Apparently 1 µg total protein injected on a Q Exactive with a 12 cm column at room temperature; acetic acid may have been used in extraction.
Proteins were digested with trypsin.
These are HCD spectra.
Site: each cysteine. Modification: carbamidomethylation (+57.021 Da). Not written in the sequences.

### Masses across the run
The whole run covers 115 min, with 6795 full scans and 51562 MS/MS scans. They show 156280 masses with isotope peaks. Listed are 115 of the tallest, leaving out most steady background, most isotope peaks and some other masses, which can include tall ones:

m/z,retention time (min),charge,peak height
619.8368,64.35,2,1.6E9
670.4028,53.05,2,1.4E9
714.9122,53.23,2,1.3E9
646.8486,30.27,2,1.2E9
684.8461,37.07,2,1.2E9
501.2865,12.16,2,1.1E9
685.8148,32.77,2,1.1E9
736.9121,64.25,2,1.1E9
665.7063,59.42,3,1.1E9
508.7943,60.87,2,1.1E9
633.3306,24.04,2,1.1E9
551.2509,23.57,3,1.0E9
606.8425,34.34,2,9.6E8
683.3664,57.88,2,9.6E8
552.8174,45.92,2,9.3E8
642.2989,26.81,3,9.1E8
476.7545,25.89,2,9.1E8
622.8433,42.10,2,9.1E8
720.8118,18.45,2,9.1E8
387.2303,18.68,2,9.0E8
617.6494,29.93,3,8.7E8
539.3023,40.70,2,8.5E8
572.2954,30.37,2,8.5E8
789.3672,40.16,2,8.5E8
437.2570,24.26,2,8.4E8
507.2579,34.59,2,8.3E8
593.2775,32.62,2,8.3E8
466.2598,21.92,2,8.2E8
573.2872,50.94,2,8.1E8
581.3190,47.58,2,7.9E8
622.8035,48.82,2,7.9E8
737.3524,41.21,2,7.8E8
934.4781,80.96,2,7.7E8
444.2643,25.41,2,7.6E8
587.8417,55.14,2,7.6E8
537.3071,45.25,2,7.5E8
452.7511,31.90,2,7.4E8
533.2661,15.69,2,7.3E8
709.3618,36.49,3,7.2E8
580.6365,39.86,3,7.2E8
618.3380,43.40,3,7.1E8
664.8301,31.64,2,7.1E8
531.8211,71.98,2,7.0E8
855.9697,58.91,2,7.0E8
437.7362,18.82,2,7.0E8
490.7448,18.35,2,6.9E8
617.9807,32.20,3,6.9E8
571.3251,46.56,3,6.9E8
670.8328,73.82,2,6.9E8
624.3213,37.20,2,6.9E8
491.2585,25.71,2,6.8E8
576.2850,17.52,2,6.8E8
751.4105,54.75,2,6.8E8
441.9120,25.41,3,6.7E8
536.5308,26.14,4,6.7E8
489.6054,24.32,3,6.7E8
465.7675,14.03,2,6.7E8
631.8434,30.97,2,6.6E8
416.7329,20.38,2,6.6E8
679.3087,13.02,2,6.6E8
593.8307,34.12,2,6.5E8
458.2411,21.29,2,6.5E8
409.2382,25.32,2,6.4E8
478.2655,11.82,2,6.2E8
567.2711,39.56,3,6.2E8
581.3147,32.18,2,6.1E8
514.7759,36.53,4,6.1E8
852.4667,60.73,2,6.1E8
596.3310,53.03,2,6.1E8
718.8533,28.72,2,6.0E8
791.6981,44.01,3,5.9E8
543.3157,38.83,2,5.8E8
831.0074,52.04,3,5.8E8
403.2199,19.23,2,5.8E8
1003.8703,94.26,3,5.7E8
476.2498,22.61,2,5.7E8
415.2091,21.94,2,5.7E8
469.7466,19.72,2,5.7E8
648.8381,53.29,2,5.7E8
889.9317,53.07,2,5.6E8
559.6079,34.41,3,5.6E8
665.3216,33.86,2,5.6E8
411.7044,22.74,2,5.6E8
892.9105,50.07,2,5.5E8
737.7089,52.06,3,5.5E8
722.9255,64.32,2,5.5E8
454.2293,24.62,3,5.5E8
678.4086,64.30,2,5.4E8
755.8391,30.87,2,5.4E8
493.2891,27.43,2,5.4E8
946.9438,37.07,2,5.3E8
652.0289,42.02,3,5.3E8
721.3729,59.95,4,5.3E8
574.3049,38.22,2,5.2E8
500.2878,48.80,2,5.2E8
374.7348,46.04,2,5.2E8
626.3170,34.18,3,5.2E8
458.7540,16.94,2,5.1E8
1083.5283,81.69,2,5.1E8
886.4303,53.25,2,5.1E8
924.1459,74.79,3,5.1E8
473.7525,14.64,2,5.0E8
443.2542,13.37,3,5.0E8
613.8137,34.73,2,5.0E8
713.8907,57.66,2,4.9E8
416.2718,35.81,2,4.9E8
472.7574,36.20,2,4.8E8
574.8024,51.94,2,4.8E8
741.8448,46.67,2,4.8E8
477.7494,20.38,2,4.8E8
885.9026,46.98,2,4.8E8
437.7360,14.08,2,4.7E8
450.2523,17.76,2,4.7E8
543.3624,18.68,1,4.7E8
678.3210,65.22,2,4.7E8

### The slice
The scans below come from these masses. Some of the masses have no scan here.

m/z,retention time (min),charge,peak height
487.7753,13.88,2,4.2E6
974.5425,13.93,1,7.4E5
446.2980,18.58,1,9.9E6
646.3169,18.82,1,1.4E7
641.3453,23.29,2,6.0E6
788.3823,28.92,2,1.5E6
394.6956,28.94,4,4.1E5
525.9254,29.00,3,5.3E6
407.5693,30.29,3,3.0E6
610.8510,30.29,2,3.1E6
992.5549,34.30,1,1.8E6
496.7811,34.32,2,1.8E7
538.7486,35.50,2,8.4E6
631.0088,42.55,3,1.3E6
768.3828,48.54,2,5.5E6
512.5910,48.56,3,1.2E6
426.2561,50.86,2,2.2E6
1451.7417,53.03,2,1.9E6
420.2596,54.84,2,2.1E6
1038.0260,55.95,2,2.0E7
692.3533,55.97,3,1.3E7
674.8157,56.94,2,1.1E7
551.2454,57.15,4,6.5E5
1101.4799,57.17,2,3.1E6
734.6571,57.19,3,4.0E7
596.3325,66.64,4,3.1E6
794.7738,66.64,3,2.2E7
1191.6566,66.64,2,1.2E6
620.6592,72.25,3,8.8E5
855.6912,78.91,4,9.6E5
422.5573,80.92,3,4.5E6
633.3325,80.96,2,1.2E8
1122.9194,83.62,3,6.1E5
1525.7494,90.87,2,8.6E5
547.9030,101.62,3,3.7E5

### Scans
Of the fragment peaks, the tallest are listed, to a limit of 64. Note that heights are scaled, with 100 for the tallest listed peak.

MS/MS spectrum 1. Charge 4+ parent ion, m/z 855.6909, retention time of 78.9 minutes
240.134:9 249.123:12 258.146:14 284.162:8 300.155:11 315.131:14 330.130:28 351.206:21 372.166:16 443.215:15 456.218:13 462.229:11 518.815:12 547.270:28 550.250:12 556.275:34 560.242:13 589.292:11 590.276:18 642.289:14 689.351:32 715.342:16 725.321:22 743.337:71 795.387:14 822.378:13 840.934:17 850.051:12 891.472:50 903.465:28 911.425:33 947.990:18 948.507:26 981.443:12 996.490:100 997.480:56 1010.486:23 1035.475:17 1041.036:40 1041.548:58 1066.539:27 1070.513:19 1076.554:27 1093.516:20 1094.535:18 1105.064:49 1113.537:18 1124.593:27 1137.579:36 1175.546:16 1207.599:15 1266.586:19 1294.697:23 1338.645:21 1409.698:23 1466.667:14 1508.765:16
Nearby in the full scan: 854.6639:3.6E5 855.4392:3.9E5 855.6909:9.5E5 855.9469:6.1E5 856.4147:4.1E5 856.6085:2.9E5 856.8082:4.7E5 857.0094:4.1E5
Assigned peaks: 258.146 -> a3 | 300.155 -> GEL internal | 315.131 -> GAGE internal | 642.289 -> PSGDWV internal | 715.342 -> a7 | 725.321 -> b7-H2O | 743.337 -> b7 | 822.378 -> b8-H2O | 840.934 -> y15 2+ | 891.472 -> y16 2+ | 911.425 -> b9 | 947.990 -> y17 2+ | 996.490 -> y8 | 1010.486 -> b10 | 1041.036 -> y19 2+ | 1076.554 -> y20 2+ | 1093.516 -> b11-H2O | 1105.064 -> y21 2+ | 1124.593 -> y9 | 1294.697 -> y11 | 1338.645 -> b14 | 1409.698 -> y12 | 1508.765 -> y13
Candidate: TPSGDWVPAVTVGAGELTATVDGLKPGQTYQFR selected as M+1 - good

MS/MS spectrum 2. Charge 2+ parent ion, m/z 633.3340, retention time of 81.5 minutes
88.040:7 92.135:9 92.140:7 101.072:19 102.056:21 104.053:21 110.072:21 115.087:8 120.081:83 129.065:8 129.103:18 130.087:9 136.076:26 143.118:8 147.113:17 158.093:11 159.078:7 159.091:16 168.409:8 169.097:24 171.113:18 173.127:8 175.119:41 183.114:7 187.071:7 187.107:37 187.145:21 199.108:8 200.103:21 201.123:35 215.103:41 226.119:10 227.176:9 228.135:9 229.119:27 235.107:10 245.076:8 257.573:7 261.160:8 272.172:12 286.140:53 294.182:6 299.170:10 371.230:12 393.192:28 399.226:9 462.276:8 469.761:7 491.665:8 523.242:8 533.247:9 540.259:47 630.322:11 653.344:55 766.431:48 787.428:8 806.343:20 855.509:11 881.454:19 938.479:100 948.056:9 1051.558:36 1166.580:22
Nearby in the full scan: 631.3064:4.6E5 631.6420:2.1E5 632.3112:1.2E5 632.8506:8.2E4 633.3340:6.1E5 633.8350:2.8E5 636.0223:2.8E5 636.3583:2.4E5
Assigned peaks: 88.040 -> D immonium | 104.053 -> M immonium | 120.081 -> F immonium | 143.118 -> IG-CO internal | 158.093 -> y1-NH3 | 171.113 -> IG internal | 175.119 -> y1 | 187.107 -> a2 | 201.123 -> DI-CO internal | 215.103 -> b2 | 227.176 -> IL internal | 229.119 -> DI internal | 235.107 -> FS internal | 261.160 -> LF internal | 286.140 -> DIG internal | 393.192 -> y3 | 399.226 -> IGDI internal | 523.242 -> y4-NH3 | 540.259 -> y4 | 653.344 -> y5 | 766.431 -> y6 | 881.454 -> y7 | 938.479 -> y8 | 1051.558 -> y9 | 1166.580 -> y10
Candidate: VDIGDILFSMR - firm

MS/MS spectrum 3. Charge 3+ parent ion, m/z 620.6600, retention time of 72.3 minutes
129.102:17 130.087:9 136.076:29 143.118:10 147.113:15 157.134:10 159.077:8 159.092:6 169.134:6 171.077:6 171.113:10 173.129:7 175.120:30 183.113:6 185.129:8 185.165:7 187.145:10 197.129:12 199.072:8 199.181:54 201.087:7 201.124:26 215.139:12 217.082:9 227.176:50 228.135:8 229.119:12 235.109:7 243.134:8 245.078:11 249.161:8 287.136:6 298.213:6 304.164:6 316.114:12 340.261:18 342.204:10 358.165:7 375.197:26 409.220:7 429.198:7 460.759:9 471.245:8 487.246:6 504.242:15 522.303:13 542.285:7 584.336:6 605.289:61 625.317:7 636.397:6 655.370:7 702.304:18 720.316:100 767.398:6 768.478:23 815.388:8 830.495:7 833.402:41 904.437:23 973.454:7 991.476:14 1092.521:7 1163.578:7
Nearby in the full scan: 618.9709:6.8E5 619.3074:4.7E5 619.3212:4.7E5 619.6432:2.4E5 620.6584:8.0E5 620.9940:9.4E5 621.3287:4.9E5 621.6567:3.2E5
Assigned peaks: 157.134 -> AL-CO internal | 159.077 -> SA internal | 175.120 -> y1 | 185.129 -> AL internal | 199.072 -> DT-H2O internal | 199.181 -> a2 | 201.087 -> EA internal | 201.124 -> LD-CO internal | 217.082 -> DT internal | 227.176 -> b2 | 229.119 -> LD internal | 245.078 -> DE internal | 287.136 -> y2-NH3 | 304.164 -> y2 | 316.114 -> DEA internal | 340.261 -> b3 | 342.204 -> LLD internal | 375.197 -> y3 | 429.198 -> LDEA internal | 471.245 -> LLDE internal | 504.242 -> y4 | 605.289 -> y5 | 702.304 -> y6-H2O | 720.316 -> y6 | 815.388 -> y7-H2O | 833.402 -> y7 | 904.437 -> y8 | 973.454 -> y9-H2O | 991.476 -> y9 | 1092.521 -> y10
Candidate: ILLLDEATSALDTEAER - firm

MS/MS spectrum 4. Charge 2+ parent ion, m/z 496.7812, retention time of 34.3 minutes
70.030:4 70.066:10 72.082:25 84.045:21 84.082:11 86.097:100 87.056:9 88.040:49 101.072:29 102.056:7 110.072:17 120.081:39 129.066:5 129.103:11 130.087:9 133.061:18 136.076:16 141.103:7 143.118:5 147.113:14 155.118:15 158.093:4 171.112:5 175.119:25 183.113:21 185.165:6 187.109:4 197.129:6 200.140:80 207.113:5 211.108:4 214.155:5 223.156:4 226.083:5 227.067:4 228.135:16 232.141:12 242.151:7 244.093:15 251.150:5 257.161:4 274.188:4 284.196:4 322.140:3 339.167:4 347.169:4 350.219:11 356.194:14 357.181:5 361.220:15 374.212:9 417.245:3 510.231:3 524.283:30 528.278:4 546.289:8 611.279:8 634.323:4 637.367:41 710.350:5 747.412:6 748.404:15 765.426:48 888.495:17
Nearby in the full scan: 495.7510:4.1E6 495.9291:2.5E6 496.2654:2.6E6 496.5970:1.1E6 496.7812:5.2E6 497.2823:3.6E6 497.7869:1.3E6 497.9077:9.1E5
Assigned peaks: 72.082 -> V immonium | 84.045 -> Q-NH3 immonium | 86.097 -> L/I immonium | 87.056 -> a1 | 101.072 -> Q immonium | 136.076 -> Y immonium | 158.093 -> y1-NH3 | 175.119 -> y1 | 187.109 -> SV internal | 200.140 -> a2 | 211.108 -> b2-NH3 | 214.155 -> LQ-CO internal | 228.135 -> b2 | 242.151 -> LQ internal | 257.161 -> y2-NH3 | 274.188 -> y2 | 339.167 -> b3-NH3 | 356.194 -> b3 | 361.220 -> y3 | 374.212 -> y6-H2O 2+ | 524.283 -> y4 | 637.367 -> y5 | 747.412 -> y6-H2O | 748.404 -> y6-NH3 | 765.426 -> y6
Candidate: NLQLYSVR - firm

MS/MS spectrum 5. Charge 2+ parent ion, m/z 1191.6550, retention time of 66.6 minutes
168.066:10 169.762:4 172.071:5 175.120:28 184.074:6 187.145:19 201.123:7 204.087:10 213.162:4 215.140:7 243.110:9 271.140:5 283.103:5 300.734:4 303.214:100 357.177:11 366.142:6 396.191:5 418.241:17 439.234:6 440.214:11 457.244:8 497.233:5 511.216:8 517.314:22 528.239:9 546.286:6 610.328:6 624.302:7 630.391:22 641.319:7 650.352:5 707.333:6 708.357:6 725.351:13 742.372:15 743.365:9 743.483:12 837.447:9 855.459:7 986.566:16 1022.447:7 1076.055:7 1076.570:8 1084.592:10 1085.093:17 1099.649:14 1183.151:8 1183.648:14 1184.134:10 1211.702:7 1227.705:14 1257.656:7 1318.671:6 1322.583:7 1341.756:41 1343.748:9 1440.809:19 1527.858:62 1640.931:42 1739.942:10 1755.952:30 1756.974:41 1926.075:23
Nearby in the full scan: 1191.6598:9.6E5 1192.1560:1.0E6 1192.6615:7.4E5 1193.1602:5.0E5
Assigned peaks: 172.071 -> GN internal | 175.120 -> y1 | 187.145 -> a2 | 201.123 -> IS internal | 213.162 -> IV internal | 215.140 -> b2 | 243.110 -> NQ internal | 303.214 -> y2 | 357.177 -> LNE internal | 418.241 -> y3 | 439.234 -> b5-H2O | 440.214 -> b5-NH3 | 457.244 -> b5 | 497.233 -> b6-NH3 | 517.314 -> y4 | 610.328 -> b7-NH3 | 630.391 -> y5 | 725.351 -> b8-NH3 | 742.372 -> b8 | 743.483 -> y6 | 837.447 -> b9-H2O | 855.459 -> b9 | 986.566 -> y8 | 1084.592 -> y20 2+ | 1085.093 -> y20 2+ isotope | 1099.649 -> y9 | 1183.151 -> parent-NH3 2+ | 1183.648 -> parent-NH3 2+ isotope | 1227.705 -> y10 | 1341.756 -> y11 | 1440.809 -> y12 | 1527.858 -> y13 | 1640.931 -> y14 | 1755.952 -> y15 | 1926.075 -> y17
Candidate: TIGNAGLDISVNQLNEIIVDKR - firm

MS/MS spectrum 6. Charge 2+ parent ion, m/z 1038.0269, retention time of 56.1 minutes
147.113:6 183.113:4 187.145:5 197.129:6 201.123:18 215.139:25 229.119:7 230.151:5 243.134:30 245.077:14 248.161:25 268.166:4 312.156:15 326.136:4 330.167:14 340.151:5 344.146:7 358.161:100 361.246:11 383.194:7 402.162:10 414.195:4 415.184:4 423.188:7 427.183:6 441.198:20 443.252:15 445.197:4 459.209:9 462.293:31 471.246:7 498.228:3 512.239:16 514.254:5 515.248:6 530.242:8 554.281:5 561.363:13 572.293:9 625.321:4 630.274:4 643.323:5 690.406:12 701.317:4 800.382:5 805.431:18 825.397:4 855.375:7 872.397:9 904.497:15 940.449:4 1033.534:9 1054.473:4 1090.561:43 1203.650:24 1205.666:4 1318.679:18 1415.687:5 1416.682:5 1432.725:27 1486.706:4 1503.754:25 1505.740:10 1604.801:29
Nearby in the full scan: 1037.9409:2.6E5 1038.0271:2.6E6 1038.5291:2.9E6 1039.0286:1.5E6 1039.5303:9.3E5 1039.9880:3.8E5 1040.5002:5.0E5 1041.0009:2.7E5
Assigned peaks: 147.113 -> y1 | 183.113 -> VT-H2O internal | 201.123 -> VT internal | 215.139 -> a2 | 229.119 -> DI internal | 230.151 -> y2-H2O | 243.134 -> b2 | 245.077 -> ED internal | 248.161 -> y2 | 326.136 -> EVD-H2O internal | 330.167 -> a3 | 340.151 -> b3-H2O | 344.146 -> EVD internal | 358.161 -> b3 | 361.246 -> y3 | 402.162 -> TAND internal | 414.195 -> ANDL internal | 415.184 -> DLGE internal | 443.252 -> a4 | 445.197 -> DEVT internal | 459.209 -> EDIT internal | 462.293 -> y4 | 471.246 -> b4 | 554.281 -> b5-H2O | 561.363 -> y5 | 572.293 -> b5 | 625.321 -> b6-H2O | 643.323 -> b6 | 690.406 -> y6 | 805.431 -> y7 | 855.375 -> b8-NH3 | 872.397 -> b8 | 904.497 -> y8 | 1033.534 -> y9 | 1090.561 -> y10 | 1203.650 -> y11 | 1318.679 -> y12 | 1415.687 -> y13-NH3 | 1416.682 -> y13-NH3 isotope | 1432.725 -> y13 | 1503.754 -> y14 | 1604.801 -> y15
Candidate: IEDITANDLGEVDEVTITK - firm

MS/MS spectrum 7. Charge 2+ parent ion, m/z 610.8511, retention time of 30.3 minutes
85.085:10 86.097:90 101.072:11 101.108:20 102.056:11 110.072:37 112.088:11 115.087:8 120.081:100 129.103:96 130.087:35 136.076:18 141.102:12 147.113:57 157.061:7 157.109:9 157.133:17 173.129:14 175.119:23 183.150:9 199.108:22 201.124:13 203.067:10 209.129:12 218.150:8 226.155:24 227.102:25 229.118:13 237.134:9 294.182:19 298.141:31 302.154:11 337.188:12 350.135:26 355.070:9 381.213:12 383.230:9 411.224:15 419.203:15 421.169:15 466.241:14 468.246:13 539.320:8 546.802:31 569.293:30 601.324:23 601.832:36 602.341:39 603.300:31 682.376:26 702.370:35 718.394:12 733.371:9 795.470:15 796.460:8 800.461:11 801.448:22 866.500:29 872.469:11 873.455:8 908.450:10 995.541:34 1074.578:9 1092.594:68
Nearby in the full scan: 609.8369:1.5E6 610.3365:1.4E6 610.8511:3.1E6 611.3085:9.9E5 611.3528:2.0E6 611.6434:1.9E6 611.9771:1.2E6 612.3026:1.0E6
Assigned peaks: 86.097 -> L/I immonium | 101.108 -> a1 | 102.056 -> E immonium | 120.081 -> F immonium | 129.103 -> y1-H2O | 130.087 -> y1-NH3 | 147.113 -> y1 | 199.108 -> PE-CO internal | 209.129 -> b2-NH3 | 226.155 -> b2 | 227.102 -> PE internal | 294.182 -> y2 | 298.141 -> PEA internal | 337.188 -> b3-H2O | 381.213 -> y3 | 411.224 -> PEAL internal | 468.246 -> y4 | 539.320 -> b5 | 546.802 -> y10 2+ | 569.293 -> y5 | 602.341 -> parent-NH3 2+ | 682.376 -> y6 | 795.470 -> y7 | 866.500 -> y8 | 995.541 -> y9 | 1074.578 -> b10 | 1092.594 -> y10
Candidate: KPEALLTSSFK - firm

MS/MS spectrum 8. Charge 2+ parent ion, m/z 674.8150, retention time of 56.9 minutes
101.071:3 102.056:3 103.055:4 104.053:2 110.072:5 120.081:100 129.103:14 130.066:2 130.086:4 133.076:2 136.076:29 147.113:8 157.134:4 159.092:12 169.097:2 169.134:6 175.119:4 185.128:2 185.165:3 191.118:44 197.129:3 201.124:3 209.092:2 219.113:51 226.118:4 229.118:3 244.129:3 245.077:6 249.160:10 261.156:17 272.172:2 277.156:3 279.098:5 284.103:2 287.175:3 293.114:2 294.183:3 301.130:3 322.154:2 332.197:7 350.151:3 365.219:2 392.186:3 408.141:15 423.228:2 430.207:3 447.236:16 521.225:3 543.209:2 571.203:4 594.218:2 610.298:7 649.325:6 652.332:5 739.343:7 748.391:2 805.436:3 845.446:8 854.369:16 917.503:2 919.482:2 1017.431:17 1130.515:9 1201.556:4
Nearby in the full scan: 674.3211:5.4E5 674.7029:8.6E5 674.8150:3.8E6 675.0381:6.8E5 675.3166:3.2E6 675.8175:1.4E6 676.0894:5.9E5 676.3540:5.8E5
Assigned peaks: 102.056 -> E immonium | 120.081 -> F immonium | 129.103 -> y1-H2O | 130.086 -> y1-NH3 | 136.076 -> Y immonium | 147.113 -> y1 | 157.134 -> AL-CO internal | 159.092 -> W immonium | 185.128 -> AL internal | 191.118 -> a2 | 219.113 -> b2 | 244.129 -> y2-NH3 | 245.077 -> DE internal | 249.160 -> LY-CO internal | 261.156 -> y2 | 277.156 -> LY internal | 279.098 -> YD internal | 293.114 -> EY internal | 301.130 -> WN internal | 322.154 -> YW-CO internal | 332.197 -> b3 | 350.151 -> YW internal | 408.141 -> YDE internal | 430.207 -> y3-NH3 | 447.236 -> y3 | 521.225 -> LYDE internal | 571.203 -> YDEY internal | 594.218 -> DEYW internal | 854.369 -> y6 | 1017.431 -> y7 | 1130.515 -> y8 | 1201.556 -> y9
Candidate: FALYDEYWNK - firm

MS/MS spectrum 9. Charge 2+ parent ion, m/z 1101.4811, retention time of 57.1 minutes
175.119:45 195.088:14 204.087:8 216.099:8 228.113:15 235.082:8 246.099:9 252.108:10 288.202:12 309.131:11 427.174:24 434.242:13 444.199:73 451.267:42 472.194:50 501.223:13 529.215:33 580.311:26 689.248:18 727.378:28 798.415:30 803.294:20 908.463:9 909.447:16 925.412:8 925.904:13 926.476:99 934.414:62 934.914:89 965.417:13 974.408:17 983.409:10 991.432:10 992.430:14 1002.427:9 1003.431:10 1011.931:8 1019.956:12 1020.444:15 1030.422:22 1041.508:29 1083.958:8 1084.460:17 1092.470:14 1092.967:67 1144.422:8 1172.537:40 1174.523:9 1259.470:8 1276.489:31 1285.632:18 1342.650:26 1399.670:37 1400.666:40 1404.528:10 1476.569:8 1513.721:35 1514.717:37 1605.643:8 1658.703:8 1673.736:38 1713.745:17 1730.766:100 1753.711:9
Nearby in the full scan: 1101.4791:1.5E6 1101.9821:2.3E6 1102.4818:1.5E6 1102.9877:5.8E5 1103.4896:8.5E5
Assigned peaks: 175.119 -> y1 | 195.088 -> HG internal | 252.108 -> NH internal | 288.202 -> y2 | 309.131 -> GNH internal | 434.242 -> y3-NH3 | 444.199 -> a4 | 451.267 -> y3 | 472.194 -> b4 | 501.223 -> a5 | 529.215 -> b5 | 580.311 -> y4 | 689.248 -> b6 | 727.378 -> y5 | 798.415 -> y6 | 803.294 -> b7 | 908.463 -> y7-H2O | 909.447 -> y7-NH3 | 925.412 -> y16-H2O 2+ | 925.904 -> y16-NH3 2+ | 926.476 -> y7 | 934.414 -> y16 2+ | 934.914 -> y16 2+ isotope | 991.432 -> y17 2+ | 1002.427 -> a10 | 1003.431 -> a10 isotope | 1019.956 -> y18 2+ | 1030.422 -> b10 | 1041.508 -> y8 | 1092.470 -> parent-H2O 2+ | 1092.967 -> parent-NH3 2+ | 1144.422 -> b11-NH3 | 1172.537 -> y9 | 1259.470 -> b12-NH3 | 1276.489 -> b12 | 1285.632 -> y10 | 1342.650 -> y11 | 1399.670 -> y12 | 1400.666 -> y12 isotope | 1404.528 -> b13 | 1513.721 -> y13 | 1514.717 -> y13 isotope | 1605.643 -> b15-NH3 | 1673.736 -> y14 | 1713.745 -> y15-NH3 | 1730.766 -> y15
Candidate: YGNHGCNGGLMDQAFEYIR - firm

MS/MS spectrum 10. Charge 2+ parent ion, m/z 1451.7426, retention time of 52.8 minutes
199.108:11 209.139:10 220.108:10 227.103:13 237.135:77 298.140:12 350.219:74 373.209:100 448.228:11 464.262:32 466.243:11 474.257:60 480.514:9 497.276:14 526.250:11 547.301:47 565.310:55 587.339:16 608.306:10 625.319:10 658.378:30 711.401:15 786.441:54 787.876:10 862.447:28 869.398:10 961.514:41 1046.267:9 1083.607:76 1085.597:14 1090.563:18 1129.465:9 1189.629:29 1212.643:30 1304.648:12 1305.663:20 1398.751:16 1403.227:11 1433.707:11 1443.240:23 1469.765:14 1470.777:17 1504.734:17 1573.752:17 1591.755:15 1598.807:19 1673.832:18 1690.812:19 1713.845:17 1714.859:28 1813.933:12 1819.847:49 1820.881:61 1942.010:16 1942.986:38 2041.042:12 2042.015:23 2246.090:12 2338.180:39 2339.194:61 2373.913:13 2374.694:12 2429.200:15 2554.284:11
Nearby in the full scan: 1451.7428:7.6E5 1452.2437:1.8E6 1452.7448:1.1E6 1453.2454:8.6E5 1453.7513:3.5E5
Assigned peaks: 199.108 -> TP internal | 209.139 -> a2 | 227.103 -> PE internal | 237.135 -> b2 | 298.140 -> PEA internal | 350.219 -> b3 | 373.209 -> y3 | 464.262 -> b4 | 466.243 -> HLNT internal | 474.257 -> y4 | 497.276 -> PTVGAA internal | 526.250 -> PEAVE internal | 547.301 -> b5-H2O | 565.310 -> b5 | 587.339 -> y5 | 625.319 -> PEAVEV internal | 658.378 -> y6 | 711.401 -> y7-H2O | 786.441 -> y8 | 787.876 -> b15-NH3 2+ | 862.447 -> b8 | 961.514 -> b9 | 1083.607 -> y11 | 1090.563 -> b10 | 1189.629 -> b11 | 1212.643 -> y12 | 1304.648 -> b12 | 1305.663 -> b26-NH3 2+ | 1398.751 -> y14 | 1433.707 -> b13 | 1443.240 -> parent-NH3 2+ | 1469.765 -> y15 | 1470.777 -> y15 isotope | 1504.734 -> b14 | 1573.752 -> b15-H2O | 1591.755 -> b15 | 1598.807 -> y16 | 1673.832 -> b16-NH3 | 1690.812 -> b16 | 1713.845 -> y17 | 1714.859 -> y17 isotope | 1819.847 -> b17 | 2041.042 -> y20 | 2338.180 -> y23 | 2339.194 -> y23 isotope | 2429.200 -> b24
Candidate: VHLNTPEAVEVDEASVEPTVGAAITPEK - firm

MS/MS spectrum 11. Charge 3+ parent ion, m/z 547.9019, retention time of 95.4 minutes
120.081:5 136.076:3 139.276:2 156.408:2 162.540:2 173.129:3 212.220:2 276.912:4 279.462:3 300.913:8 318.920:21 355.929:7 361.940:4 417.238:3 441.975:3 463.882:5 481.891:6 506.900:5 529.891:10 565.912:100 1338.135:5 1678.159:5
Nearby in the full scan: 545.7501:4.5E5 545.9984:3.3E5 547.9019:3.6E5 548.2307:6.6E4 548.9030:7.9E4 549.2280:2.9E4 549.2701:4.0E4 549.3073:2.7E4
Assigned peaks: no ion series assigned
Candidate: no peptide assigned

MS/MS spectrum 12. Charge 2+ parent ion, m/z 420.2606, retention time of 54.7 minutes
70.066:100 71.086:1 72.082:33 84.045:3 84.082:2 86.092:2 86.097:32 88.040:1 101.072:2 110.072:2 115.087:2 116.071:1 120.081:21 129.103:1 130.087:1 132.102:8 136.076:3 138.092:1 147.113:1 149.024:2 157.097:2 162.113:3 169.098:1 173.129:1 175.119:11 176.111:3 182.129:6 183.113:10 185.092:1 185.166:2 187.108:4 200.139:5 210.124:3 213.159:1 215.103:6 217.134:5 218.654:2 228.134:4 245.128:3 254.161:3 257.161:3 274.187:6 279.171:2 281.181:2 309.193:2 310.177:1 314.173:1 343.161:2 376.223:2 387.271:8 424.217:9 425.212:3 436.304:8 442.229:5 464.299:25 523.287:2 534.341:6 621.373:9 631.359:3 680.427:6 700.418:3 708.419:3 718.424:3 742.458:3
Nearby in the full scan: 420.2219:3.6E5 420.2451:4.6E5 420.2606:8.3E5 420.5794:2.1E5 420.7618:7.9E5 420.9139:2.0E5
Assigned peaks: 70.066 -> P immonium | 86.097 -> L/I immonium | 120.081 -> F immonium | 132.102 -> y1 | 217.134 -> PF-CO internal | 245.128 -> PF internal | 254.161 -> b2 | 279.171 -> y2 | 281.181 -> b5 2+ | 376.223 -> y3 | 436.304 -> a4 | 464.299 -> b4 | 680.427 -> a6 | 708.419 -> b6
Candidate: RPPLPFL - speculative

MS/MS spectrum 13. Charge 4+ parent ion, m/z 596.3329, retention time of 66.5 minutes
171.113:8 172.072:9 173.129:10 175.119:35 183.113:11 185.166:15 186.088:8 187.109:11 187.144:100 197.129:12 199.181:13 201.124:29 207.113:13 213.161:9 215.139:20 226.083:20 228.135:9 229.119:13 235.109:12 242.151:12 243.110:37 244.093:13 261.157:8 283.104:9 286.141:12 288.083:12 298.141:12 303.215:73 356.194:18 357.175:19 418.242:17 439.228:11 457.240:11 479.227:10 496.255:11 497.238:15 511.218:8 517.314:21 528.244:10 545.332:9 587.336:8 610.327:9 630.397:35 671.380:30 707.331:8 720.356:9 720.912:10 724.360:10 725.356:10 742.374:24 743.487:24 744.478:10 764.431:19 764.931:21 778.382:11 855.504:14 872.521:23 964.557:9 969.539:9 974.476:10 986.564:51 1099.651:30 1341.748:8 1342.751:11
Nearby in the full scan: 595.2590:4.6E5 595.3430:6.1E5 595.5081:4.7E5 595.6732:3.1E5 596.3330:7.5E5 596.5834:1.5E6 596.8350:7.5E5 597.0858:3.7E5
Same neutral mass as scan 5, at another charge and at about the same time. Shared peaks include scan 5's y2, y3, y4, y5, y6, y8, y9 and y11.
Assigned peaks: 171.113 -> IG internal | 172.072 -> GN internal | 173.129 -> IS-CO internal | 175.119 -> y1 | 183.113 -> IS-H2O internal | 185.166 -> IV-CO internal | 186.088 -> NA internal | 187.109 -> SV internal | 187.144 -> a2 | 197.129 -> b2-H2O | 201.124 -> IS internal | 213.161 -> IV internal | 215.139 -> b2 | 226.083 -> NE-H2O internal | 228.135 -> LN internal | 229.119 -> LD internal | 242.151 -> QL internal | 243.110 -> NQ internal | 244.093 -> NE internal | 286.141 -> GLD internal | 303.215 -> y2 | 356.194 -> NQL internal | 357.175 -> LNE internal | 418.242 -> y3 | 439.228 -> b5-H2O | 457.240 -> b5 | 496.255 -> b6-H2O | 497.238 -> b6-NH3 | 517.314 -> y4 | 610.327 -> b7-NH3 | 630.397 -> y5 | 671.380 -> y11 2+ | 720.912 -> y12 2+ | 724.360 -> b8-H2O | 725.356 -> b8-NH3 | 742.374 -> b8 | 743.487 -> y6 | 764.431 -> y13 2+ | 764.931 -> y13 2+ isotope | 855.504 -> y7-NH3 | 872.521 -> y7 | 969.539 -> y8-NH3 | 986.564 -> y8 | 1099.651 -> y9 | 1341.748 -> y11 | 1342.751 -> y11 isotope
Candidate: TIGNAGLDISVNQLNEIIVDKR - firm

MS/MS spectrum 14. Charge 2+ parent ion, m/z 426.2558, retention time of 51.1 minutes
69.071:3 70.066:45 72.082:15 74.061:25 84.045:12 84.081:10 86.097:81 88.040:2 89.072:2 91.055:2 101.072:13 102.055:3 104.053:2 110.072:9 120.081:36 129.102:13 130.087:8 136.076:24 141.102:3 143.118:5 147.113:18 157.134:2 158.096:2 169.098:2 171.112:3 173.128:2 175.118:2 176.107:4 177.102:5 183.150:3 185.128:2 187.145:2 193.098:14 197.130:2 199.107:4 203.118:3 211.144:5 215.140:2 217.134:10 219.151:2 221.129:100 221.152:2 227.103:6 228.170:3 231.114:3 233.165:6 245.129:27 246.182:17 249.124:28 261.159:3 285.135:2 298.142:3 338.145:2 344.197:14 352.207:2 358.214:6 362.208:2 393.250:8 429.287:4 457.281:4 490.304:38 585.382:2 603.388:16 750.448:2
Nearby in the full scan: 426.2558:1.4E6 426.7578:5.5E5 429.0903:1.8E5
Assigned peaks: 70.066 -> P immonium | 72.082 -> V immonium | 74.061 -> a1 | 84.081 -> K-NH3 immonium | 86.097 -> L/I immonium | 120.081 -> F immonium | 129.102 -> y1-H2O | 130.087 -> y1-NH3 | 147.113 -> y1 | 183.150 -> IP-CO internal | 211.144 -> IP internal | 217.134 -> PF-CO internal | 221.129 -> a2 | 228.170 -> y2-H2O | 231.114 -> b2-H2O | 233.165 -> FI-CO internal | 245.129 -> PF internal | 246.182 -> y2 | 249.124 -> b2 | 261.159 -> FI internal | 344.197 -> b3-H2O | 358.214 -> FIP internal | 362.208 -> b3 | 393.250 -> y3 | 457.281 -> IPFV internal | 490.304 -> y4 | 603.388 -> y5
Candidate: TFIPFVK - firm

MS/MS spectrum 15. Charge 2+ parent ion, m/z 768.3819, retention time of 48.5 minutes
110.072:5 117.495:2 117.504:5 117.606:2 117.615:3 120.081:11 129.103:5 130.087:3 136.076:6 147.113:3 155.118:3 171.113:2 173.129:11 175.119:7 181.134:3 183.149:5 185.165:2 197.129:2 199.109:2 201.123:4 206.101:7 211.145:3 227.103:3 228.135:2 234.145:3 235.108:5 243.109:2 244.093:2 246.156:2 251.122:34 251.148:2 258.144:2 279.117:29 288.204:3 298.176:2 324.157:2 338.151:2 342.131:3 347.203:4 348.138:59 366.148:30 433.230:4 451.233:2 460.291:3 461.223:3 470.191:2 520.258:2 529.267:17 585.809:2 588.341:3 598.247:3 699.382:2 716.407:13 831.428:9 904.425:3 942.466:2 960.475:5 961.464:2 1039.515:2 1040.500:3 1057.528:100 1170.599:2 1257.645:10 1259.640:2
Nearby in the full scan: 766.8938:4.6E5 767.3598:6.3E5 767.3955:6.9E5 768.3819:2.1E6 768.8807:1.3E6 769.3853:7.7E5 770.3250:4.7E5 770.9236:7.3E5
Assigned peaks: 120.081 -> F immonium | 173.129 -> SI-CO internal | 175.119 -> y1 | 183.149 -> IP-CO internal | 199.109 -> PE-CO internal | 201.123 -> SI internal | 211.145 -> IP internal | 227.103 -> PE internal | 235.108 -> FS internal | 244.093 -> DQ internal | 246.156 -> y2 | 251.122 -> a2 | 279.117 -> b2 | 298.176 -> SIP internal | 338.151 -> a3 | 342.131 -> PED internal | 347.203 -> y3 | 348.138 -> b3-H2O | 366.148 -> b3 | 460.291 -> y4 | 461.223 -> b4-H2O | 470.191 -> PEDQ internal | 520.258 -> y9-H2O 2+ | 529.267 -> y9 2+ | 585.809 -> y10 2+ | 588.341 -> y5 | 598.247 -> PEDQQ internal | 699.382 -> y6-NH3 | 716.407 -> y6 | 831.428 -> y7 | 942.466 -> y8-H2O | 960.475 -> y8 | 1039.515 -> y9-H2O | 1040.500 -> y9-NH3 | 1057.528 -> y9 | 1257.645 -> y11
Candidate: MFSIPEDQQLTAR - firm

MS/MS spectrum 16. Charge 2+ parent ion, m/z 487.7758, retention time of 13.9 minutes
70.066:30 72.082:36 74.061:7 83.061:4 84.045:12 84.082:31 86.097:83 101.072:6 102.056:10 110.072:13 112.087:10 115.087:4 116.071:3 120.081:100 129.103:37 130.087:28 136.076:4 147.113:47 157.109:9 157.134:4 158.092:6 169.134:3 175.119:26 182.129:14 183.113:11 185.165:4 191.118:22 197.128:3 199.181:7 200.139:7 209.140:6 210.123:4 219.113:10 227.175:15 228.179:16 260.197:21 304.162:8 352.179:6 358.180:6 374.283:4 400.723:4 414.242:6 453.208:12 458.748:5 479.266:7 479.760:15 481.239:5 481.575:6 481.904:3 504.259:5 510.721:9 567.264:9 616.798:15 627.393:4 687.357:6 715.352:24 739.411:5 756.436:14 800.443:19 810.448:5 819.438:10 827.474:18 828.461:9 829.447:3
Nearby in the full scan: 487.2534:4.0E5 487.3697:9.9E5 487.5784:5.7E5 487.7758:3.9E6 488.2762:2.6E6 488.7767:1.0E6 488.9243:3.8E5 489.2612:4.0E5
Assigned peaks: 70.066 -> P immonium | 84.045 -> E-H2O immonium | 84.082 -> K-NH3 immonium | 86.097 -> L/I immonium | 102.056 -> E immonium | 112.087 -> R-NH3 immonium | 120.081 -> F immonium | 129.103 -> y1-H2O | 130.087 -> y1-NH3 | 147.113 -> y1 | 191.118 -> a2 | 219.113 -> b2 | 260.197 -> y2 | 358.180 -> b6 2+ | 414.242 -> y7 2+ | 479.266 -> parent-NH3 2+ | 504.259 -> b4 | 627.393 -> y5 | 687.357 -> a6 | 715.352 -> b6 | 739.411 -> y6-NH3 | 756.436 -> y6 | 810.448 -> y7-NH3 | 827.474 -> y7
Candidate: FAERPNIK - firm

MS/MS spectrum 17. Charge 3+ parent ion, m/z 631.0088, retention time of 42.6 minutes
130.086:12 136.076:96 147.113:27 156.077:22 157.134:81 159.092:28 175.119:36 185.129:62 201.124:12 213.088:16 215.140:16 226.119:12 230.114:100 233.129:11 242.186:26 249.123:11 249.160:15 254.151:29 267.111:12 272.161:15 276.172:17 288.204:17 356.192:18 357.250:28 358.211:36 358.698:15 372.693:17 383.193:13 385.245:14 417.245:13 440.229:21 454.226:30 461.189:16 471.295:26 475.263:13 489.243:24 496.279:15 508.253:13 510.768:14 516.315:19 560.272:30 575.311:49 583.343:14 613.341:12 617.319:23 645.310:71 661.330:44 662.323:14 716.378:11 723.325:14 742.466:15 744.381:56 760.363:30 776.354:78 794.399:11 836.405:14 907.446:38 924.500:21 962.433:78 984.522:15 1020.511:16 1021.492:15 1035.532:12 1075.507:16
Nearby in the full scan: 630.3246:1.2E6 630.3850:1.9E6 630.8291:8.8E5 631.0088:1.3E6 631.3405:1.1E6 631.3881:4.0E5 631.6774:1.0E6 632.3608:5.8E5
Assigned peaks: 136.076 -> Y immonium | 157.134 -> a2 | 185.129 -> b2 | 213.088 -> y2-NH3 | 230.114 -> y2 | 254.151 -> GTL-H2O internal | 272.161 -> GTL internal | 358.211 -> y3 | 372.693 -> b7 2+ | 385.245 -> GTLL internal | 454.226 -> b8 2+ | 461.189 -> ADHH internal | 471.295 -> y4 | 508.253 -> b5 | 510.768 -> b9 2+ | 617.319 -> a6 | 645.310 -> b6 | 744.381 -> b7 | 907.446 -> b8
Candidate: ALADHHVYLEGTLLKPN - firm

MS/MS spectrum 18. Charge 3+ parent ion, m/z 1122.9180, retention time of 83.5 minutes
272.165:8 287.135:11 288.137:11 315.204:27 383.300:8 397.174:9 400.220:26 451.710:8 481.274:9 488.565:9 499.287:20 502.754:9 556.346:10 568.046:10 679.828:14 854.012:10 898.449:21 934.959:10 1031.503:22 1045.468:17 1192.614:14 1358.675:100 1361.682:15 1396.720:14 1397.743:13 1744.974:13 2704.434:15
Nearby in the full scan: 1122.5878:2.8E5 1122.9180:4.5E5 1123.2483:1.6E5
Assigned peaks: 287.135 -> b3 | 288.137 -> WT internal | 315.204 -> y3 | 400.220 -> b4 | 481.274 -> b5-H2O | 499.287 -> b5 | 556.346 -> y5 | 679.828 -> y12 2+ | 1031.503 -> y9 | 1192.614 -> y20 2+ | 1358.675 -> y12 | 1396.720 -> b13
Candidate: QSALVPSIQGQWTPITWLPTEMNTEQLPAK selected as M+2 - good

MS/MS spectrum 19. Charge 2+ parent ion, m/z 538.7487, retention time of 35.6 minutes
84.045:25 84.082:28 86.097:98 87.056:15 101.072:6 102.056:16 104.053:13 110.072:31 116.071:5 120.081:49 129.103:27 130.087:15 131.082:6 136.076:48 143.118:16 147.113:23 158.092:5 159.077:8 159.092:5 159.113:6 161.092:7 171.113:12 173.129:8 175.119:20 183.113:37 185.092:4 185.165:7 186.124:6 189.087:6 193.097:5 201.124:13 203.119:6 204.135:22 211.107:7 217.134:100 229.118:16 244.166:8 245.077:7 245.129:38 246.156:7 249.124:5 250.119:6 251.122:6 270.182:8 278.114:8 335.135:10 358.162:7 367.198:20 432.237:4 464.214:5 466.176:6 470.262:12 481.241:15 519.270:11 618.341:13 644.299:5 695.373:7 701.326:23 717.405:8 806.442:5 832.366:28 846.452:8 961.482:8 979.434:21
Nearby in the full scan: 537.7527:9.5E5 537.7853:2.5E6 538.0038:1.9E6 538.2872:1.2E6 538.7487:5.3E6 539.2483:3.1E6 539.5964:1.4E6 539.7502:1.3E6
Assigned peaks: 84.082 -> K-NH3 immonium | 87.056 -> N immonium | 104.053 -> M immonium | 120.081 -> F immonium | 129.103 -> y1-H2O | 130.087 -> y1-NH3 | 136.076 -> Y immonium | 147.113 -> y1 | 186.124 -> y2-H2O | 204.135 -> y2 | 217.134 -> a2 | 245.129 -> b2 | 250.119 -> YN-CO internal | 278.114 -> YN internal | 335.135 -> GYN internal | 358.162 -> b3-H2O | 367.198 -> y3 | 464.214 -> y4-NH3 | 466.176 -> MGYN internal | 481.241 -> y4 | 644.299 -> y5 | 701.326 -> y6 | 832.366 -> y7 | 979.434 -> y8
Candidate: PFMGYNYGK - firm

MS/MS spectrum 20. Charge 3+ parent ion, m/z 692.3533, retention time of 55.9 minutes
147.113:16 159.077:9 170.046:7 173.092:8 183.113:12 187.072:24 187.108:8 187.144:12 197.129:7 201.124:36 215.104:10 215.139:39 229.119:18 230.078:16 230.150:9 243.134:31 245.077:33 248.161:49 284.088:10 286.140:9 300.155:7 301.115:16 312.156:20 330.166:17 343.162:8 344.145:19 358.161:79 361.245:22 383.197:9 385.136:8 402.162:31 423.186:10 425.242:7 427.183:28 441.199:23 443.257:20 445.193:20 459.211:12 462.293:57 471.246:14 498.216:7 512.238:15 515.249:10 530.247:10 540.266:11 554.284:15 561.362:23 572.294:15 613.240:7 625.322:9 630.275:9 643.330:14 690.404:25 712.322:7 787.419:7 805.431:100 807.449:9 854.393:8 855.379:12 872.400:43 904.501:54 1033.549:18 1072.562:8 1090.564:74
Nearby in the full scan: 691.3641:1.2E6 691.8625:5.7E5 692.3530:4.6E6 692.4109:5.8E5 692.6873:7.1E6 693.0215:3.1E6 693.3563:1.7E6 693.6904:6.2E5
The same neutral mass as scan 6, in a different charge state and at about the same time. Recurring here: scan 6's y3, y4, y5, y6, y7, y8, y9 and y10.
Assigned peaks: 147.113 -> y1 | 159.077 -> GE-CO internal | 173.092 -> TA internal | 183.113 -> VT-H2O internal | 187.072 -> GE internal | 187.108 -> VD-CO internal | 201.124 -> VT internal | 215.104 -> VD internal | 215.139 -> a2 | 229.119 -> DI internal | 230.078 -> ND internal | 230.150 -> y2-H2O | 243.134 -> b2 | 245.077 -> ED internal | 248.161 -> y2 | 286.140 -> DLG internal | 300.155 -> LGE internal | 301.115 -> AND internal | 330.166 -> a3 | 343.162 -> NDL internal | 344.145 -> EVD internal | 358.161 -> b3 | 361.245 -> y3 | 402.162 -> TAND internal | 445.193 -> DEVT internal | 459.211 -> EDIT internal | 462.293 -> y4 | 471.246 -> b4 | 554.284 -> b5-H2O | 561.362 -> y5 | 572.294 -> b5 | 625.322 -> b6-H2O | 643.330 -> b6 | 690.404 -> y6 | 787.419 -> y7-H2O | 805.431 -> y7 | 854.393 -> b8-H2O | 855.379 -> b8-NH3 | 872.400 -> b8 | 904.501 -> y8 | 1033.549 -> y9 | 1072.562 -> y10-H2O | 1090.564 -> y10
Candidate: IEDITANDLGEVDEVTITK - firm

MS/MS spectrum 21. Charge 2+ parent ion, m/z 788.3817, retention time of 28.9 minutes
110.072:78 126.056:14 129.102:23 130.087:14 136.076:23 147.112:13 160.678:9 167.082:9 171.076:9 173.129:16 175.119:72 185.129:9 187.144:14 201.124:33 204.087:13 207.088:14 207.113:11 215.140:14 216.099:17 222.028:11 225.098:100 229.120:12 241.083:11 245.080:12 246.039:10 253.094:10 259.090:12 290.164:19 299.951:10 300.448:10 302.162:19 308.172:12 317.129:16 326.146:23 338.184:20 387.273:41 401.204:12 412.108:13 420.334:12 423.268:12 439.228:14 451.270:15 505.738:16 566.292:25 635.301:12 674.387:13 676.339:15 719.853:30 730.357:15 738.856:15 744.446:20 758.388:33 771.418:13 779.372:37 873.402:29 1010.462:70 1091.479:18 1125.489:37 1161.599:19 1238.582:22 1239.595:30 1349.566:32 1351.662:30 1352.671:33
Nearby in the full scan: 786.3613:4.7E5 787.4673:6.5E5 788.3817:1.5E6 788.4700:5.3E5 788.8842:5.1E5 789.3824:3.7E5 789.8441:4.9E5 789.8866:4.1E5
Assigned peaks: 110.072 -> H immonium | 136.076 -> Y immonium | 173.129 -> SL-CO internal | 175.119 -> y1 | 201.124 -> SL internal | 207.088 -> b2-H2O | 225.098 -> b2 | 229.120 -> ID internal | 253.094 -> DH internal | 338.184 -> b3 | 423.268 -> a4 | 451.270 -> b4 | 505.738 -> y8 2+ | 566.292 -> b5 | 676.339 -> y11 2+ | 719.853 -> y12 2+ | 758.388 -> y6 | 779.372 -> parent-H2O 2+ | 873.402 -> y7 | 1010.462 -> y8 | 1125.489 -> y9 | 1238.582 -> y10 | 1239.595 -> y10 isotope | 1351.662 -> y11 | 1352.671 -> y11 isotope
Candidate: HSLIDHDVYYSAR - firm

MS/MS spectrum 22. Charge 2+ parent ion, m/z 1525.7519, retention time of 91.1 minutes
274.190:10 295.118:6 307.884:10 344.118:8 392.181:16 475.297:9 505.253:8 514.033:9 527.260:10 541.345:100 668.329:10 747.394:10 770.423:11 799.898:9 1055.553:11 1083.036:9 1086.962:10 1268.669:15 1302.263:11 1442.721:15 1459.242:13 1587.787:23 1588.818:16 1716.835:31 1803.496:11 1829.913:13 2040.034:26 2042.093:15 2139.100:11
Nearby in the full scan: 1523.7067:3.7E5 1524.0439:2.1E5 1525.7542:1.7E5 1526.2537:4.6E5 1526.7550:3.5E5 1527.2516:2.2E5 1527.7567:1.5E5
Assigned peaks: 274.190 -> y2 | 344.118 -> NDN internal | 392.181 -> b3 | 541.345 -> y5 | 668.329 -> b5 | 770.423 -> y7 | 1055.553 -> y9 | 1268.669 -> y11 | 1587.787 -> y14 | 1716.835 -> y15 | 1829.913 -> y16 | 2040.034 -> y18
Candidate: LYDYLNDNPLIEFGDVNWVNDPAVVR - good

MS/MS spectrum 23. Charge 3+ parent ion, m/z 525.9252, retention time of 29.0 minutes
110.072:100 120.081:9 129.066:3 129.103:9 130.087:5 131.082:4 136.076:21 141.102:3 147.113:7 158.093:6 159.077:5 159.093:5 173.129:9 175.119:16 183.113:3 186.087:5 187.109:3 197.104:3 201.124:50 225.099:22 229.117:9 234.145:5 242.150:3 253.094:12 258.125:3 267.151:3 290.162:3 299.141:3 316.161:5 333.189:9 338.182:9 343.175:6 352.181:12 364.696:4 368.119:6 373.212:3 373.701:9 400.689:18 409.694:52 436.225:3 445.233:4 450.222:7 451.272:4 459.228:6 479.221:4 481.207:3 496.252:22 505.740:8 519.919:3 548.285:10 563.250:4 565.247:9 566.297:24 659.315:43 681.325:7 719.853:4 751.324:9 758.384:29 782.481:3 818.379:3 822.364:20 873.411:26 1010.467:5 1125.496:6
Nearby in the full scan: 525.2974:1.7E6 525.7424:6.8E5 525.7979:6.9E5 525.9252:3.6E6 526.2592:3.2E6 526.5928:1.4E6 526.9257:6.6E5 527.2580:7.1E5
Same neutral mass as scan 21, in a different charge state and at about the same time. Shared peaks include scan 21's b5, y1, y6, y7, y8, y8 2+, y9 and y12 2+.
Assigned peaks: 110.072 -> H immonium | 131.082 -> SA-CO internal | 136.076 -> Y immonium | 158.093 -> y1-NH3 | 159.077 -> SA internal | 173.129 -> SL-CO internal | 175.119 -> y1 | 183.113 -> SL-H2O internal | 197.104 -> a2 | 201.124 -> SL internal | 225.099 -> b2 | 229.117 -> ID internal | 253.094 -> DH internal | 316.161 -> y3-NH3 | 333.189 -> y3 | 338.182 -> b3 | 343.175 -> b6-H2O 2+ | 352.181 -> b6 2+ | 368.119 -> DHD internal | 400.689 -> b7-H2O 2+ | 409.694 -> b7 2+ | 450.222 -> b8-H2O 2+ | 451.272 -> b4 | 459.228 -> b8 2+ | 479.221 -> y4-NH3 | 481.207 -> IDHD internal | 496.252 -> y4 | 505.740 -> y8 2+ | 519.919 -> parent-H2O 3+ | 548.285 -> b5-H2O | 563.250 -> y9 2+ | 566.297 -> b5 | 659.315 -> y5 | 719.853 -> y12 2+ | 758.384 -> y6 | 818.379 -> b7 | 873.411 -> y7 | 1010.467 -> y8 | 1125.496 -> y9
Candidate: HSLIDHDVYYSAR - firm

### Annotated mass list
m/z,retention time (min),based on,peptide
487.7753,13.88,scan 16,FAERPNIK
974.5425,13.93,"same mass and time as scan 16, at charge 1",FAERPNIK
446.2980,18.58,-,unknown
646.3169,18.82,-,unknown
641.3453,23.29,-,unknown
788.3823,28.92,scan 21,HSLIDHDVYYSAR
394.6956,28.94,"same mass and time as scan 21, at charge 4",HSLIDHDVYYSAR
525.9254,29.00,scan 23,HSLIDHDVYYSAR
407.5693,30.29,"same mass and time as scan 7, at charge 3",KPEALLTSSFK
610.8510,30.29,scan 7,KPEALLTSSFK
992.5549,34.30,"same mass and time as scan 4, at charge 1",NLQLYSVR
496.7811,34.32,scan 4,NLQLYSVR
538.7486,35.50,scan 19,PFMGYNYGK
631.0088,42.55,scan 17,ALADHHVYLEGTLLKPN
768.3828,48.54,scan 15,MFSIPEDQQLTAR
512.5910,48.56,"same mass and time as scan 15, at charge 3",MFSIPEDQQLTAR
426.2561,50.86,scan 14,TFIPFVK
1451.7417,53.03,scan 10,VHLNTPEAVEVDEASVEPTVGAAITPEK
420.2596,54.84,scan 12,RPPLPFL (only a guess)
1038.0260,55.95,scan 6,IEDITANDLGEVDEVTITK
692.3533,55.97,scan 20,IEDITANDLGEVDEVTITK
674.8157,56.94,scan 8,FALYDEYWNK
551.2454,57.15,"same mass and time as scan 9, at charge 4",YGNHGCNGGLMDQAFEYIR
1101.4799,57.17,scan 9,YGNHGCNGGLMDQAFEYIR
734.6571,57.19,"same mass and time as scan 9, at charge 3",YGNHGCNGGLMDQAFEYIR
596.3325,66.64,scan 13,TIGNAGLDISVNQLNEIIVDKR
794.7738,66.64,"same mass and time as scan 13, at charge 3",TIGNAGLDISVNQLNEIIVDKR
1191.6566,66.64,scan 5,TIGNAGLDISVNQLNEIIVDKR
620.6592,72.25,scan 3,ILLLDEATSALDTEAER
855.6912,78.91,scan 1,TPSGDWVPAVTVGAGELTATVDGLKPGQTYQFR selected as M+1
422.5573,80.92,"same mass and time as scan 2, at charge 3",VDIGDILFSMR
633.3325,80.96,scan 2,VDIGDILFSMR
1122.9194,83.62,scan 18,QSALVPSIQGQWTPITWLPTEMNTEQLPAK selected as M+2
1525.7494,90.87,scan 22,LYDYLNDNPLIEFGDVNWVNDPAVVR
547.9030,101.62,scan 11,unknown